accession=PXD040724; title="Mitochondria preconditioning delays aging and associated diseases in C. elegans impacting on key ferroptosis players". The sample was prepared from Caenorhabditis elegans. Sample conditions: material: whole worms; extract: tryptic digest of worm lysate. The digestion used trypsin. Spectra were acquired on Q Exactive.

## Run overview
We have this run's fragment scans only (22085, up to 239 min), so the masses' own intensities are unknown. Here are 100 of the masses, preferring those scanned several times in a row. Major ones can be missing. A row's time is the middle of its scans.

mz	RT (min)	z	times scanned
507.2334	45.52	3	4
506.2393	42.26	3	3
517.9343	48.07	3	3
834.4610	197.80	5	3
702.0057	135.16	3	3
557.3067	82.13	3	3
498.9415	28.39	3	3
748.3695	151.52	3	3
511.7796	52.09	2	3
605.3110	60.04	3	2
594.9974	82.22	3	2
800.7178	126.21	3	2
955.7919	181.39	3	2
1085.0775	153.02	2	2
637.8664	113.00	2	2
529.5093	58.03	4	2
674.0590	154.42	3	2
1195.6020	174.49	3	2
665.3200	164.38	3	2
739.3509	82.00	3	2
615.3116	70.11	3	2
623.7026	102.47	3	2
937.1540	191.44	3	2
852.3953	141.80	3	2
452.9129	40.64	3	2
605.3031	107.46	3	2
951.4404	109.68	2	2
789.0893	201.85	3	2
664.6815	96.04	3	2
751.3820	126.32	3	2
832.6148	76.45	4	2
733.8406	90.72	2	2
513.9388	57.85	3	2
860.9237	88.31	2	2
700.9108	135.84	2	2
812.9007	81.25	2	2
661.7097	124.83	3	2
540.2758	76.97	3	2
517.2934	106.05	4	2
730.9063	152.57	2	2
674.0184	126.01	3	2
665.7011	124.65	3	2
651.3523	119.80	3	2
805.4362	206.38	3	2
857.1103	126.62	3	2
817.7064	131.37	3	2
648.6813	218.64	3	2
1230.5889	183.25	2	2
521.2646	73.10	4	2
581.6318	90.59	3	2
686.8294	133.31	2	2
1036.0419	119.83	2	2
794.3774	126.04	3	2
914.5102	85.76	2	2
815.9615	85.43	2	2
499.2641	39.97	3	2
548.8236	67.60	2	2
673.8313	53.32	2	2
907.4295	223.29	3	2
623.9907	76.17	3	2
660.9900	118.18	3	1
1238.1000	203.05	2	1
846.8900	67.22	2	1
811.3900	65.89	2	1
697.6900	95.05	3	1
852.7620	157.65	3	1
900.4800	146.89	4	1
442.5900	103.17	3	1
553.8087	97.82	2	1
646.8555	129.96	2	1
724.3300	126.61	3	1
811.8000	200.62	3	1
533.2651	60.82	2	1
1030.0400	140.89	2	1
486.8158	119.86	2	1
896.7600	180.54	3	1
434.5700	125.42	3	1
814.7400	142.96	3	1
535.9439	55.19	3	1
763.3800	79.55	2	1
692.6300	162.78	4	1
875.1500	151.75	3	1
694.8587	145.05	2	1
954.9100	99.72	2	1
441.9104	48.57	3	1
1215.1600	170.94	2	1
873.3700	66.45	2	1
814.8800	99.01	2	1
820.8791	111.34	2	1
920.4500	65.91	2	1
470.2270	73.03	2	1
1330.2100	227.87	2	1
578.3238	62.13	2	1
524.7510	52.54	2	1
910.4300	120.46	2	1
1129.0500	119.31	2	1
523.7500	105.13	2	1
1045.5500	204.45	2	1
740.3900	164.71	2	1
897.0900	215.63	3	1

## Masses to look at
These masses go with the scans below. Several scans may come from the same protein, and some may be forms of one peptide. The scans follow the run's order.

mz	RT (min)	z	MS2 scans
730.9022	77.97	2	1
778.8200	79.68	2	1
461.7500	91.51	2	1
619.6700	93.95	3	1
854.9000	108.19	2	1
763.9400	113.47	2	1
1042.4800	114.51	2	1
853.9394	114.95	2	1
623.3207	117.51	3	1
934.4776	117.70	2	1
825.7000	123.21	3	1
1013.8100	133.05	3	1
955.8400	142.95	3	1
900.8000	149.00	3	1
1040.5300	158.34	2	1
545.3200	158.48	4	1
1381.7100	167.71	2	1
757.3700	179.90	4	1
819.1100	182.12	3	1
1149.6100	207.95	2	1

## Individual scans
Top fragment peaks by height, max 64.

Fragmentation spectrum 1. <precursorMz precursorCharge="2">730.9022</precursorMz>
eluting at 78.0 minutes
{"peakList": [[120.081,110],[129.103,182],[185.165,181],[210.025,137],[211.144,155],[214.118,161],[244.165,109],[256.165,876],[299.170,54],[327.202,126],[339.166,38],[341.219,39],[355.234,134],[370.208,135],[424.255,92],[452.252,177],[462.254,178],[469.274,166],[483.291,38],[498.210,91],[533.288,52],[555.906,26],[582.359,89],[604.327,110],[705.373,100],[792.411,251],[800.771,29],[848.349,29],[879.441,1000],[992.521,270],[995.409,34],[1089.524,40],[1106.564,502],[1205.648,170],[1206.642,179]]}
Leading candidate: AAIVNISSTAASVEK
ID confidence: 0.99
From: DeHydrogenases, Short chain (CELE_F20G2.2, Q93545)
Fragment matches: {"y1-H2O": 129.103, "internal VN": 214.118, "b3": 256.165, "internal IVN": 327.202, "b4": 355.234, "b5-NH3": 452.252, "y4": 462.254, "b5": 469.274, "y5": 533.288, "b6": 582.359, "y6": 604.327, "y7": 705.373, "y8": 792.411, "y9": 879.441, "y10": 992.521, "y11-NH3": 1089.524, "y11": 1106.564, "y12": 1205.648, "y12 isotope": 1206.642}

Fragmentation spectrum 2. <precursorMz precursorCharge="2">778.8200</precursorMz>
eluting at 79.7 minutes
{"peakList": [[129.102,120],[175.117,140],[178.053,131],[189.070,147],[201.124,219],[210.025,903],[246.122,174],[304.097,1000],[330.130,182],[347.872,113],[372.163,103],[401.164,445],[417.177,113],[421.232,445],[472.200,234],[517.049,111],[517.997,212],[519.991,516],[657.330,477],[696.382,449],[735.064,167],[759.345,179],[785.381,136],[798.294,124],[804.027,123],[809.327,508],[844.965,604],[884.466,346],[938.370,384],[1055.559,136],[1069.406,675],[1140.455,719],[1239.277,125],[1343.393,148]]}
Leading candidate: GMDIAMEGMC[+57.0215]QGEK
ID confidence: 0.90
From: peptidylprolyl isomerase (fkb-3, O16309)
Fragment matches: {"y1-H2O": 129.102, "b2": 189.070, "b3": 304.097, "b4": 417.177, "y7": 809.327, "y8": 938.370, "y9": 1069.406, "y10": 1140.455}

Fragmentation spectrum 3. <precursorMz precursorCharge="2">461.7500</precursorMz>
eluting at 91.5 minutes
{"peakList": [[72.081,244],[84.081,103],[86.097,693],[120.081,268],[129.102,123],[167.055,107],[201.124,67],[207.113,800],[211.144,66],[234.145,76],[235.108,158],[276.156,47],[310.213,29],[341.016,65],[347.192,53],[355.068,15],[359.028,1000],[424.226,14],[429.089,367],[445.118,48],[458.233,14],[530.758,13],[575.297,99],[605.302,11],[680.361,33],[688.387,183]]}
Leading candidate: SFLDLAEK
ID confidence: 0.99
From: Cytosolic Fe-S cluster assembly factor NUBP1 homolog (nubp-1, Q93459)
Fragment matches: {"imm(K-NH3)": 84.081, "imm(L/I)": 86.097, "imm(F)": 120.081, "y1-H2O": 129.102, "a2": 207.113, "b2": 235.108, "y2": 276.156, "y3": 347.192, "y6": 688.387}

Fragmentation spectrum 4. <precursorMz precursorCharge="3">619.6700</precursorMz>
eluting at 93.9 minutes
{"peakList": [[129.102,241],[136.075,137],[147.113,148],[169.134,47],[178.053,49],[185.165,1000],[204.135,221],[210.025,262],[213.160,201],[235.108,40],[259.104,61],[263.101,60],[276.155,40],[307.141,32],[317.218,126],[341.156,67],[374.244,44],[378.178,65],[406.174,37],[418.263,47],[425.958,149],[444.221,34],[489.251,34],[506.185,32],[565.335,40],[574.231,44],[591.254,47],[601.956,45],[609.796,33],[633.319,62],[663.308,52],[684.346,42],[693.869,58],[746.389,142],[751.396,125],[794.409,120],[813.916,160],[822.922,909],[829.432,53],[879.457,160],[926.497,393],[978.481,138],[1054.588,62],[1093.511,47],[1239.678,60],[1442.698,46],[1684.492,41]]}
Leading candidate: VIGSNFGQKPYTFTLGK
ID confidence: 0.99
From: peptidylprolyl isomerase (fkb-3, O16309)
Fragment matches: {"y1-H2O": 129.102, "imm(Y)": 136.075, "y1": 147.113, "a2": 185.165, "y2": 204.135, "b2": 213.160, "internal GSN": 259.104, "y3": 317.218, "internal GSNF": 406.174, "y4": 418.263, "y5": 565.335, "y12++": 693.869, "y14++": 794.409, "y15-H2O++": 813.916, "y15++": 822.922, "y7": 829.432, "y16++": 879.457, "y8": 926.497, "y9": 1054.588, "y11": 1239.678}

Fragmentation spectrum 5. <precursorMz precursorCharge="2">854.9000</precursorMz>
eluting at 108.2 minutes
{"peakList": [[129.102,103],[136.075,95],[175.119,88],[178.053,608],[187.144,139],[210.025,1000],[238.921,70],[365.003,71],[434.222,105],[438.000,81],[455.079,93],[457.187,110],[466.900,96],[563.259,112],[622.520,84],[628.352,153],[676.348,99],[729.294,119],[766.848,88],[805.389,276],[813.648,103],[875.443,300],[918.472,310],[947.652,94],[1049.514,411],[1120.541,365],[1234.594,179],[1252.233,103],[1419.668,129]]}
Leading candidate: TGMGGANAMLEIEDATK
ID confidence: 0.99
From: DeHydrogenases, Short chain (CELE_F20G2.2, Q93545)
Fragment matches: {"y1-H2O": 129.102, "y4": 434.222, "b6-H2O": 457.187, "y5": 563.259, "y6": 676.348, "y15-H2O++": 766.848, "y7": 805.389, "y8": 918.472, "y9": 1049.514, "y10": 1120.541, "y11": 1234.594, "y14": 1419.668}

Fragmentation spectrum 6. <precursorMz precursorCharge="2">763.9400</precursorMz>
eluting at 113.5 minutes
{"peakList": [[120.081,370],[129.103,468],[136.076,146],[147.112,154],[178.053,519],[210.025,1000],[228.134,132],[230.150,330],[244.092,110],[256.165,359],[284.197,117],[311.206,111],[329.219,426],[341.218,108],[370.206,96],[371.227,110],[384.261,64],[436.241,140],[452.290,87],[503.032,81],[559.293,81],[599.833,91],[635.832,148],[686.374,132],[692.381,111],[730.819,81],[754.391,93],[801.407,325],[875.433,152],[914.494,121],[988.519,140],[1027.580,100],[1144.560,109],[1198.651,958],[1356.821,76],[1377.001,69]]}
Leading candidate: TKVPILGVVENMAR
ID confidence: 0.90
From: Cytosolic Fe-S cluster assembly factor NUBP1 homolog (nubp-1, Q93459)
Fragment matches: {"b2": 230.150, "internal ILG": 284.197, "b3-H2O": 311.206, "b3": 329.219, "y11++": 599.833, "y7-NH3": 801.407, "y8": 875.433, "y9": 988.519, "y11": 1198.651}
Probable co-eluting peptide: AALNELIDHITSTK, charge 2, m/z 763.41; its peaks: y1 147.112, b3 256.165, b4 370.206, y4 436.241, y8 914.494, y9 1027.580

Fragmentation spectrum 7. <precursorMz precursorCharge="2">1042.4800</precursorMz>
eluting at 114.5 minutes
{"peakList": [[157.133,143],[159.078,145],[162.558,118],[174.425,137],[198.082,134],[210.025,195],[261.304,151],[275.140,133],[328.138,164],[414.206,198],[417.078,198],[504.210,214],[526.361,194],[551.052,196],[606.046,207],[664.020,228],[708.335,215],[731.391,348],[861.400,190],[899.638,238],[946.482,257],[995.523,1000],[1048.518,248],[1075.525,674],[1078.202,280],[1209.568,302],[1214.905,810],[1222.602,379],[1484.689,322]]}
Leading candidate: ALDNGEDFFETNPDSTLAK
ID confidence: 0.90
From: Cytosolic Fe-S cluster assembly factor NUBP1 homolog (nubp-1, Q93459)
Fragment matches: {"a2": 157.133, "y7": 731.391, "y9": 946.482, "y10": 1075.525, "y11": 1222.602, "y13": 1484.689}

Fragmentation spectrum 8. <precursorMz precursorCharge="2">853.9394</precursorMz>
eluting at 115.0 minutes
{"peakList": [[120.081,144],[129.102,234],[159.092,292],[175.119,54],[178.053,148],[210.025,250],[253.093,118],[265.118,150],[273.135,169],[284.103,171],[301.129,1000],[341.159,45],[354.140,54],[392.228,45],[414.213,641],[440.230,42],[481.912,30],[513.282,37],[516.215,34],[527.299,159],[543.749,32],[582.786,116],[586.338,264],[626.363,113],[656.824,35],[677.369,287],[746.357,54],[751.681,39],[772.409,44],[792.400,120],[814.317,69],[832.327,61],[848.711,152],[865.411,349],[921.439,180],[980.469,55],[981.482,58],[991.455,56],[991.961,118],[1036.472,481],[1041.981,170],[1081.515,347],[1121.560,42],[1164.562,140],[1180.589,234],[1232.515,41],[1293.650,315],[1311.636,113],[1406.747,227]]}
Leading candidate: YHILVTSFC[+57.0215]PGWVK
ID confidence: 0.99
From: DeHydrogenases, Short chain (CELE_F20G2.2, Q93545)
Fragment matches: {"imm(F)": 120.081, "y1-H2O": 129.102, "imm(W)": 159.092, "a2": 273.135, "b2": 301.129, "internal PGW": 341.159, "b3": 414.213, "internal PGWV": 440.230, "b4": 527.299, "y5": 586.338, "b5": 626.363, "y6": 746.357, "y13++": 772.409, "y8": 980.469, "y9": 1081.515, "b9": 1121.560, "y10": 1180.589, "y11": 1293.650, "y12": 1406.747}

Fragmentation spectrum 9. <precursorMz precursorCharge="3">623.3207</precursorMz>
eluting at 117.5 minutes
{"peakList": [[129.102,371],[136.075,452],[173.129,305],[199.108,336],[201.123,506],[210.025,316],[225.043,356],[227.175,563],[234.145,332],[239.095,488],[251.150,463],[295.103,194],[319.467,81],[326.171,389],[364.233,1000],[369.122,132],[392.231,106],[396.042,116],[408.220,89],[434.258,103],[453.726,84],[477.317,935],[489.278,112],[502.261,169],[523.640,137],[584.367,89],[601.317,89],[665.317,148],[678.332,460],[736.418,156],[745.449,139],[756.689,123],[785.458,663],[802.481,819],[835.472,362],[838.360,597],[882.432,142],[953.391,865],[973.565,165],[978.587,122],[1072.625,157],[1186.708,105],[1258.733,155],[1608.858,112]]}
Leading candidate: LHILPLDIDC[+57.0215]DESISK
ID confidence: 0.99
From: DeHydrogenases, Short chain (CELE_F20G2.2, Q93545)
Fragment matches: {"y1-H2O": 129.102, "internal SI-CO": 173.129, "internal SI": 201.123, "internal IL": 227.175, "y2": 234.145, "b2": 251.150, "internal PLD": 326.171, "b3": 364.233, "y4": 434.258, "b4": 477.317, "y6": 678.332, "b7": 802.481, "y7": 838.360, "y8": 953.391}

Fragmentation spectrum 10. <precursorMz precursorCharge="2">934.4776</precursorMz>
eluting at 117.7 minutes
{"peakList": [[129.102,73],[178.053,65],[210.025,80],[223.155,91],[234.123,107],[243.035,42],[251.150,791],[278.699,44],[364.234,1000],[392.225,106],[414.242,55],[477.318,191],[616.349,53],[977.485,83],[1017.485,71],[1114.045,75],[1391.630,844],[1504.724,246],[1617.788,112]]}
Same neutral mass as scan 9, at another charge and at about the same time. The peaks in common include scan 9's b2, b3 and b4.
Leading candidate: LHILPLDIDC[+57.0215]DESISK
ID confidence: 0.60
From: DeHydrogenases, Short chain (CELE_F20G2.2, Q93545), if the peptide is right
Fragment matches: {"y1-H2O": 129.102, "a2": 223.155, "b2": 251.150, "b3": 364.234, "b4": 477.318, "y12": 1391.630, "y13": 1504.724, "y14": 1617.788}

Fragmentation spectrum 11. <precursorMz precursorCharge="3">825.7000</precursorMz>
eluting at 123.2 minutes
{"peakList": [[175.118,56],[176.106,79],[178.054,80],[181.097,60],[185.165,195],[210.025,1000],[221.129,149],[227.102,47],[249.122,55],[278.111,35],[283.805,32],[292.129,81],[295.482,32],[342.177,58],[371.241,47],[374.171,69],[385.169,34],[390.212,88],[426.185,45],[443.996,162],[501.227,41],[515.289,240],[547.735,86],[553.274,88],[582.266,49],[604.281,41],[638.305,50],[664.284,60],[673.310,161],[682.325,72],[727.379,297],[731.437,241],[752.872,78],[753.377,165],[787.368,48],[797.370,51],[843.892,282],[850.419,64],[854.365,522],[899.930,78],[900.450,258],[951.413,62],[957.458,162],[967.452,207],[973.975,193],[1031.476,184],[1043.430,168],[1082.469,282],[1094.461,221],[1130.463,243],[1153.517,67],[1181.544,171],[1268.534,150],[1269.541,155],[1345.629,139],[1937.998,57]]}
Leading candidate: YQKEDSLDDLDADLGDEYGWK
ID confidence: 0.99
From: Transmembrane 9 superfamily member (CELE_Y41D4A.4, U4PRX8)
Fragment matches: {"b2": 292.129, "y3": 390.212, "internal QKED": 501.227, "b9++": 547.735, "y4": 553.274, "b10++": 604.281, "b5": 664.284, "y5": 682.325, "y7": 854.365, "y8": 967.452, "b18++": 1043.430, "y9": 1082.469, "b9": 1094.461, "y10": 1153.517, "y11": 1268.534, "y11 isotope": 1269.541}

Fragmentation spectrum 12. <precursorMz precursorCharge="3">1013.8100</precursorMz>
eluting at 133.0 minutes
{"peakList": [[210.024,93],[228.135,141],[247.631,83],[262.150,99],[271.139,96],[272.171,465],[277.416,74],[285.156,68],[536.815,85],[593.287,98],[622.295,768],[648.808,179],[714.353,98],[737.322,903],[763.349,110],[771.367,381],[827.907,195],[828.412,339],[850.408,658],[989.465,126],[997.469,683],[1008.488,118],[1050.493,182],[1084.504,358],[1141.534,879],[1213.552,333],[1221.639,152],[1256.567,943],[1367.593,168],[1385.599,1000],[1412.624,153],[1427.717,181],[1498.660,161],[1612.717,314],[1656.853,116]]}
Leading candidate: AQAGDTLHQQYTLNLEDGSFIDSSWSR
ID confidence: 0.99
From: peptidylprolyl isomerase (fkb-3, O16309)
Fragment matches: {"internal LN": 228.135, "y2": 262.150, "b3": 271.139, "y5": 622.295, "b12-H2O++": 648.808, "b13++": 714.353, "y6": 737.322, "b14++": 771.367, "b15++": 827.907, "b15++ isotope": 828.412, "y7": 850.408, "y8": 997.469, "b10": 1050.493, "y9": 1084.504, "y10": 1141.534, "b11": 1213.552, "y11": 1256.567, "y12-H2O": 1367.593, "y12": 1385.599, "b13": 1427.717, "y13": 1498.660, "y14": 1612.717}

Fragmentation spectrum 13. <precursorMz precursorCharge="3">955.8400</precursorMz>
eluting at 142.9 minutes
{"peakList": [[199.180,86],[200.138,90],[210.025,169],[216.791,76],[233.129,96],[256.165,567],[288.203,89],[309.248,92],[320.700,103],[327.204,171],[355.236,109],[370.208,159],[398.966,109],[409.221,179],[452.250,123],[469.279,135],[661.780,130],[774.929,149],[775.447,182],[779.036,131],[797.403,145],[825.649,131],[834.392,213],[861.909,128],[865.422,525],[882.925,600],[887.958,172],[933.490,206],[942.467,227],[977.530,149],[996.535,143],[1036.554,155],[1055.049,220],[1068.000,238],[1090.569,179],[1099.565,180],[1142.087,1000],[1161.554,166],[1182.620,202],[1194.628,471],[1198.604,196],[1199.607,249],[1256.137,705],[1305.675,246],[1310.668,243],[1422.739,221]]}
Leading candidate: AAIVN[+0.9840]ISSTAASVEKIDGTFNGPLVAYR
ID confidence: 0.60
Not ruled out: AAIVNISSTAASVEKIDGTFNGPLVAYR with an M+1 precursor (confidence 0.30)
The extra dalton could be deamidation or an isotope peak.
From: DeHydrogenases, Short chain (CELE_F20G2.2, Q93545)
Fragment matches, taking the likeliest candidate: {"b3": 256.165, "b4": 355.236, "y3": 409.221, "b5-H2O": 452.250, "y7": 775.447, "y17++": 933.490, "y9": 1036.554, "y20++": 1055.049, "y22++": 1142.087, "y11": 1194.628, "y24++": 1256.137, "y25++": 1305.675, "y13": 1422.739}

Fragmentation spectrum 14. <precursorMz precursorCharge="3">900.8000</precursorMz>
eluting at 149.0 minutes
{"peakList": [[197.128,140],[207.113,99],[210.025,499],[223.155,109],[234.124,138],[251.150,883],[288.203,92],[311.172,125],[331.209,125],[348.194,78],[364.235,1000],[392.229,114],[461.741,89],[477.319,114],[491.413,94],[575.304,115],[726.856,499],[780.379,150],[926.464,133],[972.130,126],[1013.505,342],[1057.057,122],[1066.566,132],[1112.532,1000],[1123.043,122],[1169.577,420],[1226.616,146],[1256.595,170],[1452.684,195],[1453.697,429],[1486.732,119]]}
Compared with scan 9, the neutral mass is about 832.44 Da heavier. Shared peaks include that scan's b2, b3 and b4. Shifted by that mass: that scan's y2 to 1066.566 (y9 here).
Leading candidate: LHILPLDIDC[+57.0215]DESISKLYAEVEK
ID confidence: 0.60
From: DeHydrogenases, Short chain (CELE_F20G2.2, Q93545), if the peptide is right
Fragment matches: {"a2": 223.155, "b2": 251.150, "internal LYA": 348.194, "b3": 364.235, "b4": 477.319, "y5": 575.304, "y9": 1066.566, "y19++": 1112.532}

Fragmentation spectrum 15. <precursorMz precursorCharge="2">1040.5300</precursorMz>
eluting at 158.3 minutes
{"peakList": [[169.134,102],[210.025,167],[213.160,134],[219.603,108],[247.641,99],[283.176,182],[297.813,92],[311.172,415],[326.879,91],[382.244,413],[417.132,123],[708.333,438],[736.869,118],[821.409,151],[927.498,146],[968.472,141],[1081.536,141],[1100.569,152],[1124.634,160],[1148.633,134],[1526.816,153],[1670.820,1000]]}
Leading candidate: VGGPVPNTNYLFLGDFVDR
ID confidence: 0.90
From: Serine/threonine-protein phosphatase 4 catalytic subunit 1 (pph-4.1, Q9XW79)
Fragment matches: {"a4": 283.176, "b4": 311.172, "y6": 708.333, "y7": 821.409, "y8": 968.472, "y14": 1670.820}

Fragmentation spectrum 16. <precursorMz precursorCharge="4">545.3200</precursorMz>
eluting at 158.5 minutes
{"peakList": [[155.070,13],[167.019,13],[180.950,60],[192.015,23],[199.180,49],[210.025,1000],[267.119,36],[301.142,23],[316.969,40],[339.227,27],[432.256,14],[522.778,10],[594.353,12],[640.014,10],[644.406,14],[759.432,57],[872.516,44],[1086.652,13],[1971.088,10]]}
Leading candidate: LIDLHTNIATTLLDVIKER
ID confidence: 0.90
From: Sec1 family domain-containing protein 1 (sly-1, Q20364)
Fragment matches: {"a2": 199.180, "y3": 432.256, "y10++": 594.353, "y5": 644.406, "y6": 759.432, "y7": 872.516, "y9": 1086.652}

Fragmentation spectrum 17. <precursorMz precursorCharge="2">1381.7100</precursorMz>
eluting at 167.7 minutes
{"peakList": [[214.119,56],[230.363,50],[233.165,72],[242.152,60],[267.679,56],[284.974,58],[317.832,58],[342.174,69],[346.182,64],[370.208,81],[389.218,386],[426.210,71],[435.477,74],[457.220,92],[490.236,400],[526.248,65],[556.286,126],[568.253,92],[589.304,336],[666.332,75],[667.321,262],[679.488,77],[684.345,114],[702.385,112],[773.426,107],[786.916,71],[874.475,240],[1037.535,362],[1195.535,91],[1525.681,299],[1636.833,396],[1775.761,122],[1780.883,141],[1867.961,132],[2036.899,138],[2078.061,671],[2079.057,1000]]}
Leading candidate: no confident match

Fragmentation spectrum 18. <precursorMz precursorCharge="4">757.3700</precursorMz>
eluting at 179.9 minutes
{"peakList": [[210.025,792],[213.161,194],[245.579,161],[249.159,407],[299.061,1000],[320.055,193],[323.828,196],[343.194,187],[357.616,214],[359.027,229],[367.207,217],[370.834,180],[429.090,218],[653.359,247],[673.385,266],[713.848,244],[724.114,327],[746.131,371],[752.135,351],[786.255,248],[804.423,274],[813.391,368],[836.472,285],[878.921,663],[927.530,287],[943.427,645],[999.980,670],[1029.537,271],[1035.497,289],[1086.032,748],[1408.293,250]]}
Leading candidate: ADIWSLGITAIEMAEGRPPYSDIHPMR
ID confidence: 0.90
From: Serine/threonine-protein kinase cst-1 (cst-1, Q9NB31)
Fragment matches: {"y5": 653.359, "y14++": 813.391, "y15++": 878.921, "y16++": 943.427, "y17++": 999.980, "y18++": 1035.497, "y19++": 1086.032}

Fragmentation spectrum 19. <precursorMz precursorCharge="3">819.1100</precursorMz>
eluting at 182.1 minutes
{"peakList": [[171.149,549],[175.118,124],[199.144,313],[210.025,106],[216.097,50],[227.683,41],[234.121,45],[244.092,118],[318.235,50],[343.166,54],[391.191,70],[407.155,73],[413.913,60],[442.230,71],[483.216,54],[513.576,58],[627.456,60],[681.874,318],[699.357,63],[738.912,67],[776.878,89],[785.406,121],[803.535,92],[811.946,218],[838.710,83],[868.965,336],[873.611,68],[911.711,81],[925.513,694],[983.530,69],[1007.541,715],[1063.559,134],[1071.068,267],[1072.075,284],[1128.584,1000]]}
Leading candidate: VVDQYLNFISLEDDLFVLRR with an M+1 precursor
ID confidence: 0.90
From: Sec1 family domain-containing protein 1 (sly-1, Q20364)
Fragment matches: {"a2": 171.149, "y1": 175.118, "b2": 199.144, "internal DQ-CO": 216.097, "internal DQ": 244.092, "internal DQY": 407.155, "b4": 442.230, "y11++": 681.874, "y6": 803.535, "y13++": 811.946, "y14++": 868.965, "y15++": 925.513, "y17++": 1071.068, "y18++": 1128.584}

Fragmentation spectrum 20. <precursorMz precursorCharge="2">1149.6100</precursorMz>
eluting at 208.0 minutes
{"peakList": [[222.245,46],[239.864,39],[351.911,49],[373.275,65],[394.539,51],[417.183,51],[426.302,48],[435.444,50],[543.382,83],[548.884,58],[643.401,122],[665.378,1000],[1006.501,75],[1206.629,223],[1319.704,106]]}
Leading candidate: VVDQYLNFISLEDDLFVLR
ID confidence: 0.60
From: Sec1 family domain-containing protein 1 (sly-1, Q20364), if the peptide is right
Fragment matches: {"y8": 1006.501, "y10": 1206.629, "y11": 1319.704}

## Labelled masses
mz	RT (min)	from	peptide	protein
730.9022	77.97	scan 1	AAIVNISSTAASVEK	DeHydrogenases, Short chain (Q93545)
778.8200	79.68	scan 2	GMDIAMEGMC[+57.0215]QGEK	fkb-3
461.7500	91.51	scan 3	SFLDLAEK	nubp-1
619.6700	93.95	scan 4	VIGSNFGQKPYTFTLGK	fkb-3
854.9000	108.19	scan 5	TGMGGANAMLEIEDATK	DeHydrogenases, Short chain (Q93545)
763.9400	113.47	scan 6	TKVPILGVVENMAR	nubp-1
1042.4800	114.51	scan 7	ALDNGEDFFETNPDSTLAK	nubp-1
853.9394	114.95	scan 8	YHILVTSFC[+57.0215]PGWVK	DeHydrogenases, Short chain (Q93545)
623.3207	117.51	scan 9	LHILPLDIDC[+57.0215]DESISK	DeHydrogenases, Short chain (Q93545)
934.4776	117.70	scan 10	LHILPLDIDC[+57.0215]DESISK (uncertain)	DeHydrogenases, Short chain (Q93545), if the peptide is right
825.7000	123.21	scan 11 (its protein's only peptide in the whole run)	YQKEDSLDDLDADLGDEYGWK	Transmembrane 9 superfamily member (U4PRX8) (rests on one peptide)
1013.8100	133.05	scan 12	AQAGDTLHQQYTLNLEDGSFIDSSWSR	fkb-3
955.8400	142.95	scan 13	AAIVN[+0.9840]ISSTAASVEKIDGTFNGPLVAYR (uncertain)	DeHydrogenases, Short chain (Q93545)
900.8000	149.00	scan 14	LHILPLDIDC[+57.0215]DESISKLYAEVEK (uncertain)	DeHydrogenases, Short chain (Q93545), if the peptide is right
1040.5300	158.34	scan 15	VGGPVPNTNYLFLGDFVDR	pph-4.1
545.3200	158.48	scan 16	LIDLHTNIATTLLDVIKER	sly-1
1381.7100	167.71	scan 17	unknown	-
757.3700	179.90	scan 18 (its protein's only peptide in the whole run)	ADIWSLGITAIEMAEGRPPYSDIHPMR	cst-1 (rests on one peptide)
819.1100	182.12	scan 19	VVDQYLNFISLEDDLFVLRR with an M+1 precursor	sly-1
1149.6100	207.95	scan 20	VVDQYLNFISLEDDLFVLR (uncertain)	sly-1, if the peptide is right

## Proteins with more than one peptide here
- Scans 1, 5, 8, 9 and 13: 5 peptides of DeHydrogenases, Short chain (CELE_F20G2.2, Q93545). These scans cover residues 53-68, 145-172 and 192-222 of its 249 residues. Scans 10 and 14 may belong here too.
- Scans 2, 4 and 12: 3 peptides of peptidylprolyl isomerase (fkb-3, O16309). These scans cover residues 64-80, 163-189 and 205-218 of its 261 residues.
- Scans 3, 6 and 7: 3 peptides of Cytosolic Fe-S cluster assembly factor NUBP1 homolog (nubp-1, Q93459). These scans cover residues 224-237 and 281-307 of its 313 residues.
- Scans 16 and 19: 2 peptides of Sec1 family domain-containing protein 1 (sly-1, Q20364). These scans cover residues 139-158 and 386-404 of its 675 residues. Scan 20 may belong here too.